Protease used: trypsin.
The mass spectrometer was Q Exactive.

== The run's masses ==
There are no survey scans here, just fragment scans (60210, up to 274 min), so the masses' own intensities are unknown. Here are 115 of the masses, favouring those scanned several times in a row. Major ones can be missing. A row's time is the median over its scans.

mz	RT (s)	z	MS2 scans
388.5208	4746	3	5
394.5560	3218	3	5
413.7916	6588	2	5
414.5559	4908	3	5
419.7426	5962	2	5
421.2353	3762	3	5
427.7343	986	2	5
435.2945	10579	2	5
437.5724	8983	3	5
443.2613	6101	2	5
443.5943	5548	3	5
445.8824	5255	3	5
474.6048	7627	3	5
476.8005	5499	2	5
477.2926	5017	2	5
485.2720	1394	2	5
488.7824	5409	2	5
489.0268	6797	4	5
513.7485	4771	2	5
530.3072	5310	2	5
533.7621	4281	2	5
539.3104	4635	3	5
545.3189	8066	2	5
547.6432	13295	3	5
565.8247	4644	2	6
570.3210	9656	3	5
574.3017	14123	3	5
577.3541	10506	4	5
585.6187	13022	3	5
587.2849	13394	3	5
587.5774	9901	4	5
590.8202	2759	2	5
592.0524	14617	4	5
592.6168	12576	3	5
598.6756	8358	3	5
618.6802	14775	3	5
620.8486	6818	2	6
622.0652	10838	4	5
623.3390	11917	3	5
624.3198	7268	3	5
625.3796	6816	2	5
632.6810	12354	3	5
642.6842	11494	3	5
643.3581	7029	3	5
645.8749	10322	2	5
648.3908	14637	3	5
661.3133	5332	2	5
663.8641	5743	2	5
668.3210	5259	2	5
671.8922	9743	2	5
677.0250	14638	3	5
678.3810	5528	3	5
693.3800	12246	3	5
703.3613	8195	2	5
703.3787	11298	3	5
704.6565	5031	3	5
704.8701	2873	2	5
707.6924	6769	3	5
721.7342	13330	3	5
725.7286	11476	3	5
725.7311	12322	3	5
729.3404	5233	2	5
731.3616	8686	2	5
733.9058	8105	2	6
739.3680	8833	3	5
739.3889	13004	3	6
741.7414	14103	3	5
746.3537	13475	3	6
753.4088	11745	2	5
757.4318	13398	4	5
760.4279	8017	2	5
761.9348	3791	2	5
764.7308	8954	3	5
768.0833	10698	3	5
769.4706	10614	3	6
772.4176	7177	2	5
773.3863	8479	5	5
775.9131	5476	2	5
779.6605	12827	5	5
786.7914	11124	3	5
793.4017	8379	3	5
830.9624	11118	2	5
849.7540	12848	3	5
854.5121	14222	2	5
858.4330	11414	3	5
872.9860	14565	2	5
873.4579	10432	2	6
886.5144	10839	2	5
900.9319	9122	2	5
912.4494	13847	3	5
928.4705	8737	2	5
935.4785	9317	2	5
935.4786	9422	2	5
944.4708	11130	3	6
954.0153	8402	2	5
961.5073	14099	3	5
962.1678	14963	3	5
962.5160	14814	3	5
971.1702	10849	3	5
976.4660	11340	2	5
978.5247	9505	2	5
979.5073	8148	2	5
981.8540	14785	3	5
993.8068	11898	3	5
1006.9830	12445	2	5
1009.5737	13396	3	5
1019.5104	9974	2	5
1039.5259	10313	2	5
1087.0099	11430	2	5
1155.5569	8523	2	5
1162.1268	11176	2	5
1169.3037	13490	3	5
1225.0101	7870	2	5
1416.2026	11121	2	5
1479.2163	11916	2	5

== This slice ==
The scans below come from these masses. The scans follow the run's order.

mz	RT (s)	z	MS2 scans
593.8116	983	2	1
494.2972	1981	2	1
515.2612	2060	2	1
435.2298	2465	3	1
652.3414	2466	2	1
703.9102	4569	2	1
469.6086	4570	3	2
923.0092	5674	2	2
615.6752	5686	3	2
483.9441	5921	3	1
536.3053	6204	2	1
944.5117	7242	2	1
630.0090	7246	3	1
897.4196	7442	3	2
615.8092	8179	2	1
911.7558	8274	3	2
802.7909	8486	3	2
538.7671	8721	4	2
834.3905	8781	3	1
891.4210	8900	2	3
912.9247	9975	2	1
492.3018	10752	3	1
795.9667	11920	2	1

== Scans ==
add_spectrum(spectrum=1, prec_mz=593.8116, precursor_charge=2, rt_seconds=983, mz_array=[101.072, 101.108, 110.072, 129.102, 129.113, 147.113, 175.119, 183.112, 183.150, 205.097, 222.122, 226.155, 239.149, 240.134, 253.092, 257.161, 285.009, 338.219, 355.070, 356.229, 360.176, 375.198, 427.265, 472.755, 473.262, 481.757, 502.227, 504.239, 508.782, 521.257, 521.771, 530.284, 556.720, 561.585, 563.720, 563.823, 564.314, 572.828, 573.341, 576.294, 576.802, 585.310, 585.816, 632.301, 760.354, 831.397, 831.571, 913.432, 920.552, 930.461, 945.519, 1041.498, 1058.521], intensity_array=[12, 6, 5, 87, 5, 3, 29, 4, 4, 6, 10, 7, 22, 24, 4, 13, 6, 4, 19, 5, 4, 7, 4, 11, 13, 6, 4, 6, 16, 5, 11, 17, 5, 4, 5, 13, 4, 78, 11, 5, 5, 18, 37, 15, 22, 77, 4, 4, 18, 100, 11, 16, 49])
Candidate sequences:
* KQVAQQEAER (confidence 0.99)
Interpreted peaks: 930.461 y8+, 831.397 y7+, 1058.521 y9+, 175.119 y1+, 240.134 b2-NH3+, 760.354 y6+, 239.149 b2-H2O+, 1041.498 y9-NH3+, 632.301 y5+, 257.161 b2+, 101.072 imm. Q, 375.198 y3+, 101.108 a1+, 504.239 y4+, 129.113 imm. R, 521.257 y9-NH3++, 356.229 b3+, 338.219 b3-H2O+, 427.265 b4+, 913.432 y8-NH3+

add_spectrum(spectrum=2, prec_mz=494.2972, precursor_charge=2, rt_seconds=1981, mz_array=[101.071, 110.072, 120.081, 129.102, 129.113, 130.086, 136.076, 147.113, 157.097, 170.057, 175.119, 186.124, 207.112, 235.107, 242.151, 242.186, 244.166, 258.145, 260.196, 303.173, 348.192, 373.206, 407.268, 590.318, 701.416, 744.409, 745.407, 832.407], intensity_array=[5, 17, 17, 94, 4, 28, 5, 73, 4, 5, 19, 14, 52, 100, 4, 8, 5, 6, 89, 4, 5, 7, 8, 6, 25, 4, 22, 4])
Candidate sequences: no reliable match

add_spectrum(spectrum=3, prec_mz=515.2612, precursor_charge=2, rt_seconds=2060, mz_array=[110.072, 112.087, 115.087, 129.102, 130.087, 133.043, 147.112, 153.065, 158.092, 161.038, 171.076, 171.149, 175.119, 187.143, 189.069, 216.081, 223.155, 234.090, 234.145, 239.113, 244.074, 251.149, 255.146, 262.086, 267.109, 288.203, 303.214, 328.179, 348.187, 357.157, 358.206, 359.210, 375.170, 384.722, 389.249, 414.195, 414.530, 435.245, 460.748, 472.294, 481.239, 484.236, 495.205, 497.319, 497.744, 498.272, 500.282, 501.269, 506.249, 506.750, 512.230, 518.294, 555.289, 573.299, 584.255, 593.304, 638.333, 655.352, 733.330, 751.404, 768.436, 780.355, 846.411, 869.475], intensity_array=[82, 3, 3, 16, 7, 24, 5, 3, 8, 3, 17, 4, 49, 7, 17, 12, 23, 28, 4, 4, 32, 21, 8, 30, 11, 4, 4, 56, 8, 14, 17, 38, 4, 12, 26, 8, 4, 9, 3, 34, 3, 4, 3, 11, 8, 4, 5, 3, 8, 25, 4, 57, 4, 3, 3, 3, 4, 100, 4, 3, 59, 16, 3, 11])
Candidate sequences:
* C(cam)TLHETIR (confidence 0.99)
Interpreted peaks: 655.352 y5+, 110.072 imm. H, 768.436 y6+, 518.294 y4+, 328.179 y5++, 175.119 y1+, 244.074 b2-H2O+, 262.086 b2+, 234.090 a2+, 389.249 y3+, 506.750 prec-NH3++, 133.043 a1+, 223.155 internal LH-CO, 251.149 internal LH, 357.157 b3-H2O+, 384.722 y6++, 267.109 internal HE, 435.245 y7++, 158.092 y1-NH3+, 500.282 y4-H2O+, 512.230 b4+, 375.170 b3+, 239.113 internal HE-CO, 288.203 y2+, 484.236 a4+, 751.404 y6-NH3+, 501.269 y4-NH3+, 481.239 internal TLHE, 112.087 imm. R-NH3

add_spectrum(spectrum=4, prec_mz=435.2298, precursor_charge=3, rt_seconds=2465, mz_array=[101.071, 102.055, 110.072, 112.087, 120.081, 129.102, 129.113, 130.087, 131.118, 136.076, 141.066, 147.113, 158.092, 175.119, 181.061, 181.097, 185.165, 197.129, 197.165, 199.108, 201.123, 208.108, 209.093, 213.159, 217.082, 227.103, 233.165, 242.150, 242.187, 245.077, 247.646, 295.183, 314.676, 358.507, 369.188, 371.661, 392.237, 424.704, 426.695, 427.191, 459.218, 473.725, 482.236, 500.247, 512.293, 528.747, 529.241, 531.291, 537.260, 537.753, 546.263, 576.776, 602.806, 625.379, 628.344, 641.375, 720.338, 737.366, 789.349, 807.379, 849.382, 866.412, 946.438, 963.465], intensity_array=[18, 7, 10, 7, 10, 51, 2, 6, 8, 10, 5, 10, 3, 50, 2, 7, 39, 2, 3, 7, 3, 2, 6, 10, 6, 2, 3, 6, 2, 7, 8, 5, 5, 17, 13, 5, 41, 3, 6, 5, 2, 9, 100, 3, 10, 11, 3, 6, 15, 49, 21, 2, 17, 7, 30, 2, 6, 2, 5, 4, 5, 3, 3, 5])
Candidate sequences:
* VLQPENEYRR (confidence 0.99)
Interpreted peaks: 482.236 y7++, 175.119 y1+, 537.753 y8-NH3++, 185.165 a2+, 546.263 y8++, 101.071 imm. Q, 602.806 y9++, 537.260 y8-H2O++, 369.188 y5++, 136.076 imm. Y, 213.159 b2+, 473.725 y7-NH3++, 247.646 y3++, 102.055 imm. E, 112.087 imm. R-NH3, 199.108 internal PE-CO, 209.093 internal PE-H2O, 720.338 y5-NH3+, 242.150 internal LQ, 849.382 y6-NH3+, 963.465 y7+, 789.349 internal PENEYR, 946.438 y7-NH3+, 424.704 y6-H2O++, 866.412 y6+, 158.092 y1-NH3+, 227.103 internal PE, 129.113 imm. R, 737.366 y5+

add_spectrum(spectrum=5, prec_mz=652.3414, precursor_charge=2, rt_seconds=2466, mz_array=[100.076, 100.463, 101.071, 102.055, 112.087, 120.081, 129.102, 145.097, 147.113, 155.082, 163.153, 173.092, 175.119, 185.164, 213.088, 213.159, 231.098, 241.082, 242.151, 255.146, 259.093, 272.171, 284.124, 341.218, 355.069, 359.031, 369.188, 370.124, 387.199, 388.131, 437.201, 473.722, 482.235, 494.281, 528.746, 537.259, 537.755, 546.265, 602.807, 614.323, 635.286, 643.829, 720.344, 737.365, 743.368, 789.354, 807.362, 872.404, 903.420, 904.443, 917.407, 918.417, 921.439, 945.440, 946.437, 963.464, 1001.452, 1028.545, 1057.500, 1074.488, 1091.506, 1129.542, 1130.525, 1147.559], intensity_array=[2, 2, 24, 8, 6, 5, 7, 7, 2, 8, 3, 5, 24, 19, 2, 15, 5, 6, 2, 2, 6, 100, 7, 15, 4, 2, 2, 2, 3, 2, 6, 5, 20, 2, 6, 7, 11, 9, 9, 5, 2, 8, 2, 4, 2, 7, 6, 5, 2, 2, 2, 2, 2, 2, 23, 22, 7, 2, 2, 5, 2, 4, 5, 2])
The same neutral mass as scan 4, in a different charge state and at about the same time. The peaks in common include scan 4's b2+, y1+, y5+, y5++, y7+, y7++, y8++ and y9++.
Candidate sequences:
* VLQPENEYRR (confidence 0.98)
Interpreted peaks: 175.119 y1+, 101.071 imm. Q, 946.437 y7-NH3+, 963.464 y7+, 482.235 y7++, 185.164 a2+, 341.218 b3+, 213.159 b2+, 537.755 y8-NH3++, 546.265 y8++, 602.807 y9++, 643.829 prec-NH3++, 102.055 imm. E, 789.354 internal PENEYR, 537.259 y8-H2O++, 112.087 imm. R-NH3, 473.722 y7-NH3++, 1074.488 y8-NH3+, 737.365 y5+, 369.188 y5++, 494.281 y3+, 720.344 y5-NH3+, 242.151 internal LQ

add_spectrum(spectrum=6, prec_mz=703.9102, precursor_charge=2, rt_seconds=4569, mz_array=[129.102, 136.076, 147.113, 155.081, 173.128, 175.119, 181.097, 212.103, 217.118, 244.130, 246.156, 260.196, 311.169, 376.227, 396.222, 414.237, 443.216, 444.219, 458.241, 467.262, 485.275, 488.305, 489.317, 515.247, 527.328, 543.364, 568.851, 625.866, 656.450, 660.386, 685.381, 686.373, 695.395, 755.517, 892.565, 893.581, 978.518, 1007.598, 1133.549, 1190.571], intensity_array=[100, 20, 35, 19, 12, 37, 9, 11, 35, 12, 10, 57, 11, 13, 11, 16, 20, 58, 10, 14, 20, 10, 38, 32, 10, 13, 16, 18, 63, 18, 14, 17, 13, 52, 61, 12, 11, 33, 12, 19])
Candidate sequences:
* GVDKDHVLLLAAR (confidence 0.99)
Interpreted peaks: 129.102 a2+, 656.450 y6+, 892.565 y8+, 755.517 y7+, 175.119 y1+, 1007.598 y9+, 515.247 b5+, 625.866 y11++, 695.395 prec-NH3++, 543.364 y5+, 244.130 a3+, 246.156 y2+

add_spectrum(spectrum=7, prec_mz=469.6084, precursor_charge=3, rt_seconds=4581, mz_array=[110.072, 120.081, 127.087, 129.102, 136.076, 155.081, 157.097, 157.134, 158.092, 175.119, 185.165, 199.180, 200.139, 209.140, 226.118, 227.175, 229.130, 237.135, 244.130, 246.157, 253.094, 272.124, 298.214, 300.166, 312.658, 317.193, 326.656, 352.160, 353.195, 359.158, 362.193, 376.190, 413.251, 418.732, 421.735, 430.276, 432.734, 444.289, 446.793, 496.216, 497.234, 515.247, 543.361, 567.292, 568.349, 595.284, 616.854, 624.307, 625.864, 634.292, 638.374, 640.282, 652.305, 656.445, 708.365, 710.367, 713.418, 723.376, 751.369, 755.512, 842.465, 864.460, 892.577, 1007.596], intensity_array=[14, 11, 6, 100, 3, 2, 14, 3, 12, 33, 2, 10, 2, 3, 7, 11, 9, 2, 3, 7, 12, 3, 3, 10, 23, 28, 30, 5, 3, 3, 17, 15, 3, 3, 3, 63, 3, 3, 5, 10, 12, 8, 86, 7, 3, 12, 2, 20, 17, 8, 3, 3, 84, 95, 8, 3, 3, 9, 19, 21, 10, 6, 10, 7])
The same neutral mass as scan 6, in a different charge state and at about the same time. Recurring here: that scan's y1+, y2+, y5+, y6+, y7+, y8+, y9+ and y11++.
Candidate sequences:
* GVDKDHVLLLAAR (confidence 0.99)
Interpreted peaks: 129.102 a2+, 656.445 y6+, 543.361 y5+, 652.305 b6+, 430.276 y4+, 175.119 y1+, 326.656 b6++, 317.193 y3+, 755.512 y7+, 624.307 a6+, 751.369 b7+, 625.864 y11++, 376.190 b7++, 157.097 b2+, 110.072 imm. H, 158.092 y1-NH3+, 497.234 b5-H2O+, 253.094 internal DH, 227.175 internal LL, 300.166 y3-NH3+, 199.180 internal LL-CO, 892.577 y8+, 496.216 internal DKDH, 229.130 y2-NH3+, 723.376 a7+, 515.247 b5+, 634.292 b6-H2O+, 1007.596 y9+, 246.157 y2+, 864.460 b8+, 352.160 internal DHV, 446.793 y8++, 432.734 b8++, 359.158 internal DKD, 244.130 a3+, 298.214 internal LLA, 272.124 b3+, 568.349 y10++, 209.140 internal HV-CO, 413.251 y4-NH3+, 616.854 b12++, 237.135 internal HV

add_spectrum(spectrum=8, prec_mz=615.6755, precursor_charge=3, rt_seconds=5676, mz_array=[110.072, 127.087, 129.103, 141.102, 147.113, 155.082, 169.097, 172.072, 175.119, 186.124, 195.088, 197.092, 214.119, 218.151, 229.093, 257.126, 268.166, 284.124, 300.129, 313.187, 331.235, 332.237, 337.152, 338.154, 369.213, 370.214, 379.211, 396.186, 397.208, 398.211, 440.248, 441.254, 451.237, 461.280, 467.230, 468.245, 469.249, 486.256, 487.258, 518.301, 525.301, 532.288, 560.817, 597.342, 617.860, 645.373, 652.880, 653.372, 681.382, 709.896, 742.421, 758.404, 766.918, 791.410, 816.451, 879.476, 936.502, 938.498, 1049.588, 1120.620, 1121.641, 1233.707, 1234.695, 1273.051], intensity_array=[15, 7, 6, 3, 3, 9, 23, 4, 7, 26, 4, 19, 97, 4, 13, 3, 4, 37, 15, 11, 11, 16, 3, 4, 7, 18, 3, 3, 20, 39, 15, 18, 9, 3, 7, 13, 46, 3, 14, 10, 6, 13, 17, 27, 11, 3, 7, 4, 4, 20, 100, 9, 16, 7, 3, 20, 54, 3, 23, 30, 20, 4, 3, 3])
Candidate sequences:
* VNVNGGAIALGHPLGATGAR (confidence 0.85)
* VNVNGGAIAIGHPLGATGAR (confidence 0.15)
Interpreted peaks (best match): 742.421 y8+, 214.119 b2+, 936.502 y10+, 1120.620 y12+, 186.124 a2+, 1049.588 y11+, 709.896 y16++, 879.476 y9+, 197.092 b2-NH3+, 560.817 y12++, 766.918 y17++, 110.072 imm. H, 440.248 y9++, 300.129 internal NGGA, 532.288 y6+, 229.093 internal NGG, 313.187 b3+, 758.404 y17-NH3++, 467.230 b5-NH3+, 652.880 y14++, 175.119 y1+, 525.301 y11++, 1233.707 y13+, 268.166 internal PLG, 195.088 internal GH, 172.072 internal NG, 681.382 y15++, 816.451 y18++, 645.373 y7+, 379.211 internal ALGH

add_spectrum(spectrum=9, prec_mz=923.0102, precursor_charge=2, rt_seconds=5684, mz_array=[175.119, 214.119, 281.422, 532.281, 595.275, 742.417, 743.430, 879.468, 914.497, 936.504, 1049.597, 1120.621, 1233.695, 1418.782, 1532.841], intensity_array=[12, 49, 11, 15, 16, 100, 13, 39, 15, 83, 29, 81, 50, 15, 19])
Same neutral mass as scan 8, at another charge and at about the same time. Recurring here: scan 8's y1+, y6+, y8+, y9+, y10+, y11+, y12+ and y13+.
Candidate sequences:
* VNVNGGAIALGHPLGATGAR (confidence 0.85)
* VNVNGGAIAIGHPLGATGAR (confidence 0.15)
Interpreted peaks (best match): 742.417 y8+, 936.504 y10+, 1120.621 y12+, 1233.695 y13+, 214.119 b2+, 879.468 y9+, 1049.597 y11+, 1532.841 y17+, 595.275 b7-NH3+, 914.497 prec-NH3++, 1418.782 y16+, 532.281 y6+, 175.119 y1+

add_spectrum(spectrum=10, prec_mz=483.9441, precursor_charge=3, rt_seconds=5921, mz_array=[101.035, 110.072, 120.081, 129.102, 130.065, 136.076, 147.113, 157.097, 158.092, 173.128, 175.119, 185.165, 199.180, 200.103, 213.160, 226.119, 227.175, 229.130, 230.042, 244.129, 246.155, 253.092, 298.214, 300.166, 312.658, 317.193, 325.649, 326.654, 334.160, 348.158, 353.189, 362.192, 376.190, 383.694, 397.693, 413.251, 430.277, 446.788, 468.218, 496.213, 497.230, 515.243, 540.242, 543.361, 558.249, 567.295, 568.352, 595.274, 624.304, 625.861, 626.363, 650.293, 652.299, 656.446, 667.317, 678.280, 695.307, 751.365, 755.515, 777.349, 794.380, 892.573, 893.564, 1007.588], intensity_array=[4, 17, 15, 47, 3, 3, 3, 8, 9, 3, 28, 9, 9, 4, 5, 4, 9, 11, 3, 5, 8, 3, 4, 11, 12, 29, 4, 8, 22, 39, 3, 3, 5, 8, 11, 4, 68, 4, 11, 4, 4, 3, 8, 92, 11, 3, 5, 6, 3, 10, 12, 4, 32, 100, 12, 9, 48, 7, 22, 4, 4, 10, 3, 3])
Against scan 6, the neutral mass is about 43.00 Da heavier. Recurring here: scan 6's y1+, y2+, y5+, y6+, y7+, y8+, y9+ and y11++. Moved by the same mass: scan 6's b5+ to 558.249.
Candidate sequences:
* (carb)-GVDKDHVLLLAAR (confidence 0.90)
Interpreted peaks: 656.446 y6+, 543.361 y5+, 430.277 y4+, 695.307 b6+, 348.158 b6++, 317.193 y3+, 175.119 y1+, 755.515 y7+, 110.072 imm. H, 667.317 a6+, 626.363 y11++ isotope, 229.130 y2-NH3+, 397.693 b7++, 300.166 y3-NH3+, 558.249 b5+, 892.573 y8+, 625.861 y11++, 227.175 internal LL, 158.092 y1-NH3+, 678.280 b6-NH3+, 185.165 internal VL-CO, 199.180 internal LL-CO, 540.242 b5-H2O+, 246.155 y2+, 568.352 y10++, 213.160 internal VL, 244.129 internal DK, 298.214 internal LLA, 496.213 internal DKDH, 446.788 y8++, 200.103 b2+, 101.035 b1+, 794.380 b7+, 413.251 y4-NH3+, 777.349 b7-NH3+, 1007.588 y9+, 253.092 internal DH

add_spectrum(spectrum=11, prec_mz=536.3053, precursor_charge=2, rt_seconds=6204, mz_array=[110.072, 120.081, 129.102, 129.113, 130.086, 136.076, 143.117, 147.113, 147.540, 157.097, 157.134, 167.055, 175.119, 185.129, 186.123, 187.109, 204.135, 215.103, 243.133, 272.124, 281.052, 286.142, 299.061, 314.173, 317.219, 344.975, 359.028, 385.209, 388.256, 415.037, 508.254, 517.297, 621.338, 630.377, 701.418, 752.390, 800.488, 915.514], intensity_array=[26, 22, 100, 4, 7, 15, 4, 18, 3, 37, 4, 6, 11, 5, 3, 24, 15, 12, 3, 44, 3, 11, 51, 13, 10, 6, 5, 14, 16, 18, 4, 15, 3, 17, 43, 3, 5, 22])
Candidate sequences:
* GVDVAVE(me)ALGK (confidence 0.35)
Interpreted peaks: 129.102 a2+, 272.124 b3+, 701.418 y7+, 157.097 b2+, 187.109 y2-NH3+, 915.514 y9+, 147.113 y1+, 630.377 y6+, 388.256 y4+, 204.135 y2+, 385.209 internal VDVA, 314.173 internal VDV, 215.103 internal VD, 286.142 internal DVA, 317.219 y3+, 130.086 y1-NH3+, 185.129 internal AL, 800.488 y8+, 157.134 internal AL-CO, 186.123 y2-H2O+, 243.133 internal VE(me)

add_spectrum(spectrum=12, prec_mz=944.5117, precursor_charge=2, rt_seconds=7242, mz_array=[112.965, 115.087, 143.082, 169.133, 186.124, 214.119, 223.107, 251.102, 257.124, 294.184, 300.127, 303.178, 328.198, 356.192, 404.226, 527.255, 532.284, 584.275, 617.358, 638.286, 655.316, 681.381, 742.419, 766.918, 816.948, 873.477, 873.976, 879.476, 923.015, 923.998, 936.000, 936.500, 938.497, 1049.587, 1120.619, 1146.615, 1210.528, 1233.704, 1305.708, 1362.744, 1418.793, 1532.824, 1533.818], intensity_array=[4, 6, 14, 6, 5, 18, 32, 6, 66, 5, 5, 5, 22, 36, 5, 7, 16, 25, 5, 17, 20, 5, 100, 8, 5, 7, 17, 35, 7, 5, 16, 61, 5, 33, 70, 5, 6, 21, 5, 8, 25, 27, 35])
Relative to scan 9, this peptide measures about 43.00 Da heavier. Shared peaks include scan 9's y8+, y9+, y10+, y11+, y12+, y13+, y16+ and y17+. Shifted by that mass: that scan's b2+ to 257.124.
Candidate sequences:
* (carb)-VNVNGGAIALGHPLGATGAR (confidence 0.90)
Interpreted peaks: 742.419 y8+, 1120.619 y12+, 257.124 b2+, 936.500 y10+, 356.192 b3+, 1533.818 y17+ isotope, 879.476 y9+, 1049.587 y11+, 1532.824 y17+, 584.275 b6+, 1418.793 y16+, 328.198 a3+, 1233.704 y13+, 655.316 b7+, 214.119 internal NV, 638.286 b7-NH3+, 936.000 prec-NH3++, 532.284 y6+, 143.082 b1+, 766.918 y17++, 873.477 y19++, 527.255 b5+, 115.087 a1+, 1146.615 b12+, 186.124 internal NV-CO, 404.226 y4+, 681.381 y15++, 303.178 y3+, 300.127 internal NGGA, 617.358 y13++

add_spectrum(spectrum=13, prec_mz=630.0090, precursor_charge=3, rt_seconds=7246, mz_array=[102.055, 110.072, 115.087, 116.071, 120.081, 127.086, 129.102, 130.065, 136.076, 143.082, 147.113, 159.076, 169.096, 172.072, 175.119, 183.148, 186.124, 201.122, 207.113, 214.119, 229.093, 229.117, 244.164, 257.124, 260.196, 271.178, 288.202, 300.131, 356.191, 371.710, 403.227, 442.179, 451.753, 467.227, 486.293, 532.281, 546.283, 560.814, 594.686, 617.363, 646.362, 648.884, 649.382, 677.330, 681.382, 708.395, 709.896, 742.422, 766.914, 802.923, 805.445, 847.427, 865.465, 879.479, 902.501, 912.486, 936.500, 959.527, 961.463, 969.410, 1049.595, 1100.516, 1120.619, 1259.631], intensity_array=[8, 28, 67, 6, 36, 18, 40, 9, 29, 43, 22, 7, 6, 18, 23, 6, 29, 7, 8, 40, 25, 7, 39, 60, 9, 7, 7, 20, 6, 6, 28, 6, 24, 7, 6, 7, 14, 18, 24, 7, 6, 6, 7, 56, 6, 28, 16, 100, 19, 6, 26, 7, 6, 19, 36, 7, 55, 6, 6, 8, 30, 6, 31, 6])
The same neutral mass as scan 12, in a different charge state and at about the same time. Shared peaks include that scan's y8+, y9+, y10+, y11+, y12+, y13++, y15++ and y17++.
Candidate sequences:
* (carb)-VNVNGGAIALGHPLGATGAR (confidence 0.90)
Interpreted peaks: 742.422 y8+, 115.087 a1+, 257.124 b2+, 936.500 y10+, 143.082 b1+, 214.119 internal NV, 1120.619 y12+, 1049.595 y11+, 186.124 internal NV-CO, 110.072 imm. H, 229.093 internal NGG, 175.119 y1+, 300.131 internal NGGA, 766.914 y17++, 879.479 y9+, 560.814 y12++, 172.072 internal NG, 709.896 y16++, 617.363 y13++, 532.281 y6+, 159.076 internal TG, 356.191 b3+, 371.710 y8++, 681.382 y15++

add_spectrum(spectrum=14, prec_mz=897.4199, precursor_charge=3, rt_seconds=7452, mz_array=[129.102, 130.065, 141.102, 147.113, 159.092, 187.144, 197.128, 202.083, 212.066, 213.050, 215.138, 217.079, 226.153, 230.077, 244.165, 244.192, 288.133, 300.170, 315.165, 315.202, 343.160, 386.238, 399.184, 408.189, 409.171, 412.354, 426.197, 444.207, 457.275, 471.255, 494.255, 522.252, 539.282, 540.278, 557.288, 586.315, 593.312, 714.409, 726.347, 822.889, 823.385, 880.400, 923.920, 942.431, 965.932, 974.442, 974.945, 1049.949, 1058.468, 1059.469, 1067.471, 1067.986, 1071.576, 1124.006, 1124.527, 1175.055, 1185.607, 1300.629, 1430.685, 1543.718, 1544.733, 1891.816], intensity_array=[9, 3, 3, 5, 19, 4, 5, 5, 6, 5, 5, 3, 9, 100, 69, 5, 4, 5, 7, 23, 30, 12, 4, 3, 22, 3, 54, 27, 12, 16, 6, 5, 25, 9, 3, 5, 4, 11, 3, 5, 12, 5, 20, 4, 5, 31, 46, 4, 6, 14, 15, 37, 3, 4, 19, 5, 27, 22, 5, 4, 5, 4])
Candidate sequences:
* DNLTLWTSDTNEDGGDEIKEAAAPK (confidence 0.99)
Interpreted peaks: 230.077 b2+, 244.165 y2+, 426.197 b4-H2O+, 974.945 y19++ isotope, 974.442 y19++, 343.160 b3+, 1185.607 y12+, 444.207 b4+, 539.282 b5-H2O+, 315.202 y3+, 1300.629 y13+, 923.920 y18++, 159.092 imm. W, 1067.471 y20++, 457.275 y5+, 386.238 y4+, 714.409 y7+, 226.153 y2-H2O+, 129.102 y1-H2O+, 315.165 a3+, 212.066 b2-H2O+, 1058.468 y20-H2O++, 965.932 y19-NH3++, 213.050 b2-NH3+, 1544.733 y15+ isotope, 215.138 internal LT, 880.400 y17++, 586.315 y6+, 202.083 a2+, 300.170 internal LW, 197.128 internal LT-H2O, 147.113 y1+, 822.889 y16++, 1543.718 y15+, 1124.006 y21++, 187.144 internal LT-CO, 593.312 y12++, 288.133 internal WT, 1071.576 y10+, 557.288 b5+, 726.347 b6-NH3+

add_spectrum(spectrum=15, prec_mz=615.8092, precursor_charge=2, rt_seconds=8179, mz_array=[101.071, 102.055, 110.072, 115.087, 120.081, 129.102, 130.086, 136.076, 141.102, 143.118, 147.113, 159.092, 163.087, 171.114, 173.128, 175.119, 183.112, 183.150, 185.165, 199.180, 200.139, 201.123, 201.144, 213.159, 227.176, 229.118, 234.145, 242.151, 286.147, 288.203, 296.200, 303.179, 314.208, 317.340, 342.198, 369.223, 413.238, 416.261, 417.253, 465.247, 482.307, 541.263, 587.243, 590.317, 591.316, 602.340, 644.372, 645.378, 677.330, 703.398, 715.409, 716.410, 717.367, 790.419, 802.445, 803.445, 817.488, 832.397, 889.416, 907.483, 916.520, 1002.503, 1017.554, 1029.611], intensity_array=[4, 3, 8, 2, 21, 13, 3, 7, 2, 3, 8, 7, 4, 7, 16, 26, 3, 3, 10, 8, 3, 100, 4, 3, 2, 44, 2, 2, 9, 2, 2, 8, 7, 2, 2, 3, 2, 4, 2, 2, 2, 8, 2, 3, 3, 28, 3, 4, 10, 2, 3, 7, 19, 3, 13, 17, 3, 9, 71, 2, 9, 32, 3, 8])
Candidate sequences:
* DLLGDDWIQR (confidence 0.90)
* DILGDDWIQR (confidence 0.10)
Interpreted peaks (best match): 201.123 a2+, 889.416 y7+, 229.118 b2+, 1002.503 y8+, 602.340 y4+, 175.119 y1+, 717.367 y5+, 286.147 y2-NH3+, 832.397 y6+, 303.179 y2+, 199.180 internal LL-CO, 171.114 internal LG, 159.092 imm. W, 314.208 a3+, 416.261 y3+, 101.071 imm. Q, 143.118 internal LG-CO, 342.198 b3+, 242.151 internal IQ, 227.176 internal LL

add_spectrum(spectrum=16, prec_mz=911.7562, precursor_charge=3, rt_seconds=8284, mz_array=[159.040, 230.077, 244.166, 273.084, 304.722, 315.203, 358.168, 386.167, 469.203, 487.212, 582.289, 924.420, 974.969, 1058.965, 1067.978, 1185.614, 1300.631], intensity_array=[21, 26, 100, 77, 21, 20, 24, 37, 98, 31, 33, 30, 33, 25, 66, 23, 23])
Candidate sequences:
* (carb)-DNLTLWTSDTNEDGGDEIKEAAAPK (confidence 0.40)
Interpreted peaks: 244.166 y2+, 469.203 b4-H2O+, 273.084 b2+, 386.167 b3+, 582.289 b5-H2O+, 487.212 b4+, 230.077 internal DGG, 1058.965 y20-NH3++, 358.168 a3+, 1185.614 y12+, 1300.631 y13+, 159.040 b1+, 315.203 y3+

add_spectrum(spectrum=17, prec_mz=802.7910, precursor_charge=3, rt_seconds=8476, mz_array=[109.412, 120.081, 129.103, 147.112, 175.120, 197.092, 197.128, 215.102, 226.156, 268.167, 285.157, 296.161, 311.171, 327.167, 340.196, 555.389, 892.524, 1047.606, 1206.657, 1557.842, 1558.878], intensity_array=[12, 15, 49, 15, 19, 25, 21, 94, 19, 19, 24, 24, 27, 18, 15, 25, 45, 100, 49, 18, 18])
Candidate sequences: no peptide assigned

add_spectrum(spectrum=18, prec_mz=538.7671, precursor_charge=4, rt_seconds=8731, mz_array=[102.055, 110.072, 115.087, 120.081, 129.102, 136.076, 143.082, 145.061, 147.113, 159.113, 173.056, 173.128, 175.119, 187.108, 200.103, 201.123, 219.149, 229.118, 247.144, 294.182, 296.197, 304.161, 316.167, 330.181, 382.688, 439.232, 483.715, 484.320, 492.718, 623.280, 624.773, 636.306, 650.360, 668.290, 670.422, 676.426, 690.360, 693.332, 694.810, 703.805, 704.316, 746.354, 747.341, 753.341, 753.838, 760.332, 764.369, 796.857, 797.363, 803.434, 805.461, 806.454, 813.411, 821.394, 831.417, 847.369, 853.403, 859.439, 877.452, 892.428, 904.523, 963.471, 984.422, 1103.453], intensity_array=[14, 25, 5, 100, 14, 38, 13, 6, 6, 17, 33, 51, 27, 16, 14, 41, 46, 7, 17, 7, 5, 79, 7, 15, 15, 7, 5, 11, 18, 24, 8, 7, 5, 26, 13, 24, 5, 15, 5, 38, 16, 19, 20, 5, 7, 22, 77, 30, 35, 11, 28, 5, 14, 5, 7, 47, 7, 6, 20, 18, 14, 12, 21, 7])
Candidate sequences:
* VFSLLSVASTYHSHGFDER (confidence 0.99)
Interpreted peaks: 120.081 imm. F, 304.161 y2+, 173.128 internal SL-CO, 847.369 y7+, 219.149 a2+, 201.123 internal SL, 703.805 y12++, 136.076 imm. Y, 797.363 y14++ isotope, 796.857 y14++, 175.119 y1+, 668.290 y11++, 110.072 imm. H, 623.280 y5+, 760.332 y6+, 984.422 y8+, 492.718 y8++, 159.113 internal SV-CO, 247.144 b2+, 187.108 internal SV, 102.055 imm. E, 904.523 b9+, 624.773 y10++, 853.403 y15++, 316.167 b3-H2O+, 753.838 y13++ isotope, 483.715 y8-H2O++, 694.810 y12-H2O++, 753.341 y13++

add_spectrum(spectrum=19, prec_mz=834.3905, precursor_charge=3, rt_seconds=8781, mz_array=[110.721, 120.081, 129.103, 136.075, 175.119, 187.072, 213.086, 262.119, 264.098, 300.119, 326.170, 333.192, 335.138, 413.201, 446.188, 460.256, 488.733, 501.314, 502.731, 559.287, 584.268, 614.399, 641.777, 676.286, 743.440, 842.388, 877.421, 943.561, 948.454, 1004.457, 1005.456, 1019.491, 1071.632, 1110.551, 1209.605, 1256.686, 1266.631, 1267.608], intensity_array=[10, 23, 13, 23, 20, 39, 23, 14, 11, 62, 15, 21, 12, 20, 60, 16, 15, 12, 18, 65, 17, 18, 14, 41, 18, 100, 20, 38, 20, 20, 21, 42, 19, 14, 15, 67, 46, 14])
Candidate sequences:
* NHSHATQDLYDSIAAGNFPEWK (confidence 0.90)
Interpreted peaks: 559.287 y4+, 446.188 b8++, 1019.491 y9+, 676.286 b12-H2O++, 136.075 imm. Y, 120.081 imm. F, 1005.456 b9+ isotope, 333.192 y2+, 1004.457 b9+, 877.421 y7+, 948.454 y8+, 502.731 b9++, 584.268 b10++, 641.777 b11++, 129.103 y1-H2O+

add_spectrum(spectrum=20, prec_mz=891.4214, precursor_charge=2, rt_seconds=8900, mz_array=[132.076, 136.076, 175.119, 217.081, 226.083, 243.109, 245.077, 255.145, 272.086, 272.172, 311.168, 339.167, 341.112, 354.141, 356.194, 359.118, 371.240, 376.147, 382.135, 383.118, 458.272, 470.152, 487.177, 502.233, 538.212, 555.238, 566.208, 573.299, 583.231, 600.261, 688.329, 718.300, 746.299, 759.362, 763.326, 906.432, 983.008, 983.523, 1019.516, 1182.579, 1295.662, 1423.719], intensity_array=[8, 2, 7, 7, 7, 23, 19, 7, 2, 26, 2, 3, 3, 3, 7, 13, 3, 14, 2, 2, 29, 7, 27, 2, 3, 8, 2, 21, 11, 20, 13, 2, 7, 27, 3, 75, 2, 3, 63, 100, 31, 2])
Candidate sequences:
* DENQLYIFADDSVPR (confidence 0.99)
Interpreted peaks: 1182.579 y10+, 906.432 y8+, 1019.516 y9+, 1295.662 y11+, 458.272 y4+, 487.177 b4+, 759.362 y7+, 272.172 y2+, 243.109 internal NQ, 573.299 y5+, 600.261 b5+, 245.077 b2+, 688.329 y6+, 359.118 b3+, 583.231 b5-NH3+, 356.194 internal NQL, 217.081 a2+, 255.145 y2-NH3+, 175.119 y1+, 470.152 b4-NH3+, 746.299 b6-NH3+, 371.240 y3+, 763.326 b6+, 341.112 b3-H2O+, 1423.719 y12+, 136.076 imm. Y

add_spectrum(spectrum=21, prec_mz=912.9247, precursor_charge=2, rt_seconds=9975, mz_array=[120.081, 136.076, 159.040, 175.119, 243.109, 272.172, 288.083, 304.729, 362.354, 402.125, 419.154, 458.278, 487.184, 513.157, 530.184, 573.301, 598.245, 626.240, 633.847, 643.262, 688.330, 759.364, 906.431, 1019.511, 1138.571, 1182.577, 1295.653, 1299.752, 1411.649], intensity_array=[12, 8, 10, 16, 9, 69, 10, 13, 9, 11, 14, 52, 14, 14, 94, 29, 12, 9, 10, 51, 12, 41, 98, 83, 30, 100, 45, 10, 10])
Against scan 20, the neutral mass is about 43.01 Da heavier. Recurring here: scan 20's y4+, y5+, y6+, y7+, y8+, y9+, y10+ and y11+. Moved by the same mass: that scan's b2+ to 288.083, b3+ to 402.125, b4+ to 530.184, b5+ to 643.262.
Candidate sequences:
* (carb)-DENQLYIFADDSVPR (confidence 0.80)
Interpreted peaks: 1182.577 y10+, 906.431 y8+, 530.184 b4+, 1019.511 y9+, 272.172 y2+, 458.278 y4+, 643.262 b5+, 1295.653 y11+, 759.364 y7+, 573.301 y5+, 175.119 y1+, 513.157 b4-NH3+, 688.330 y6+, 120.081 imm. F, 402.125 b3+, 288.083 b2+, 159.040 b1+, 626.240 b5-NH3+, 243.109 internal NQ, 136.076 imm. Y

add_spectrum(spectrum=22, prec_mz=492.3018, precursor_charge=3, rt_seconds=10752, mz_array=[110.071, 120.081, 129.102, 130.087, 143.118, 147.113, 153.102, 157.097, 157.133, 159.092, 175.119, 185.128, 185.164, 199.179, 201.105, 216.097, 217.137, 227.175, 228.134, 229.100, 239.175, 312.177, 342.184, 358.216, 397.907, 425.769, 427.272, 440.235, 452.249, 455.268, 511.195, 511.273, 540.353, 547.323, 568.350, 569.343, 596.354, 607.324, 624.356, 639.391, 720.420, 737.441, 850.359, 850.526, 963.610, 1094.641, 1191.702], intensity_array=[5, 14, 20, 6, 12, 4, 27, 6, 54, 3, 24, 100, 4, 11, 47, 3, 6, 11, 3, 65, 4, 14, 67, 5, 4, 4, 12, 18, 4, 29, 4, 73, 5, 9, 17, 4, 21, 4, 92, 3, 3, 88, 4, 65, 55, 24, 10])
Candidate sequences:
* LAVPMLLLIAQHR (confidence 0.99)
Interpreted peaks: 185.128 b2+, 624.356 y5+, 737.441 y6+, 511.273 y4+, 342.184 internal PML, 229.100 internal PM, 850.526 y7+, 963.610 y8+, 157.133 a2+, 201.105 internal PM-CO, 455.268 internal PMLL, 175.119 y1+, 1094.641 y9+, 596.354 y10++, 440.235 y3+, 568.350 internal PMLLL, 312.177 y2+, 199.179 internal LL-CO, 227.175 internal LL, 1191.702 y10+, 358.216 internal MLL, 110.071 imm. H, 397.907 y10+++, 425.769 y7++, 607.324 y5-NH3+, 720.420 y6-NH3+

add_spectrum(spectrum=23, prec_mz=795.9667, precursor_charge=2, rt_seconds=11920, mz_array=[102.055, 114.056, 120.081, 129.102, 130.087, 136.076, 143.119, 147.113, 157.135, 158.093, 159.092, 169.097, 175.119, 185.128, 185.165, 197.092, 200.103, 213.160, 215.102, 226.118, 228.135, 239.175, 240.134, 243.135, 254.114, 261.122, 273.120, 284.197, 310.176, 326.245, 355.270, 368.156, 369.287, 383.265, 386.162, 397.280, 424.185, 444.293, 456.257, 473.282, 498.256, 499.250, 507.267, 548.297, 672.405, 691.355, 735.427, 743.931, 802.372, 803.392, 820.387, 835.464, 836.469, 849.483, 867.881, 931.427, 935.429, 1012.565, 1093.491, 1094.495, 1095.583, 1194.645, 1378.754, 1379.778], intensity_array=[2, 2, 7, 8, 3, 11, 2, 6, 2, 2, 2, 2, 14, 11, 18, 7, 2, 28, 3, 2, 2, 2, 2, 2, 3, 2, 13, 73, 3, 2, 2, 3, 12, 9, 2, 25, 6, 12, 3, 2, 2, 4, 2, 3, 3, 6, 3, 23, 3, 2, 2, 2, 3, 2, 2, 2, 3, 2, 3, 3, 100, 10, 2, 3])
Candidate sequences:
* LVALVPYYIDLVGR (confidence 0.99)
Interpreted peaks: 1095.583 y9+, 284.197 b3+, 213.160 b2+, 397.280 b4+, 185.165 a2+, 175.119 y1+, 369.287 a4+, 444.293 y4+, 136.076 imm. Y, 185.128 internal AL, 1194.645 y10+, 383.265 internal VALV, 424.185 internal PYY, 672.405 y6+, 548.297 y9++, 835.464 y7+, 158.093 y1-NH3+, 1378.754 y12+, 157.135 internal AL-CO, 261.122 internal PY

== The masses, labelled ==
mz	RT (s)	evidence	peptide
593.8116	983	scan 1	KQVAQQEAER
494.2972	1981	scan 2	unknown
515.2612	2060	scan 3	C(cam)TLHETIR
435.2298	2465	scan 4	VLQPENEYRR
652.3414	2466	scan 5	VLQPENEYRR
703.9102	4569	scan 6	GVDKDHVLLLAAR
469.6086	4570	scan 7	GVDKDHVLLLAAR
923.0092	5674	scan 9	VNVNGGAIALGHPLGATGAR
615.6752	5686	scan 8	VNVNGGAIALGHPLGATGAR
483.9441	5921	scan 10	(carb)-GVDKDHVLLLAAR
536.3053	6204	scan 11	GVDVAVE(me)ALGK (only a guess)
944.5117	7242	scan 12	(carb)-VNVNGGAIALGHPLGATGAR
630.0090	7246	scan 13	(carb)-VNVNGGAIALGHPLGATGAR
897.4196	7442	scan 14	DNLTLWTSDTNEDGGDEIKEAAAPK
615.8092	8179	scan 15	DLLGDDWIQR
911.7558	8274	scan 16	(carb)-DNLTLWTSDTNEDGGDEIKEAAAPK (only a guess)
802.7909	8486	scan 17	unknown
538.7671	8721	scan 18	VFSLLSVASTYHSHGFDER
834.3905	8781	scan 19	NHSHATQDLYDSIAAGNFPEWK
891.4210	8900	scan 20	DENQLYIFADDSVPR
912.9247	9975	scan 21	(carb)-DENQLYIFADDSVPR (uncertain)
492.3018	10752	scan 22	LAVPMLLLIAQHR
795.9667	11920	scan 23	LVALVPYYIDLVGR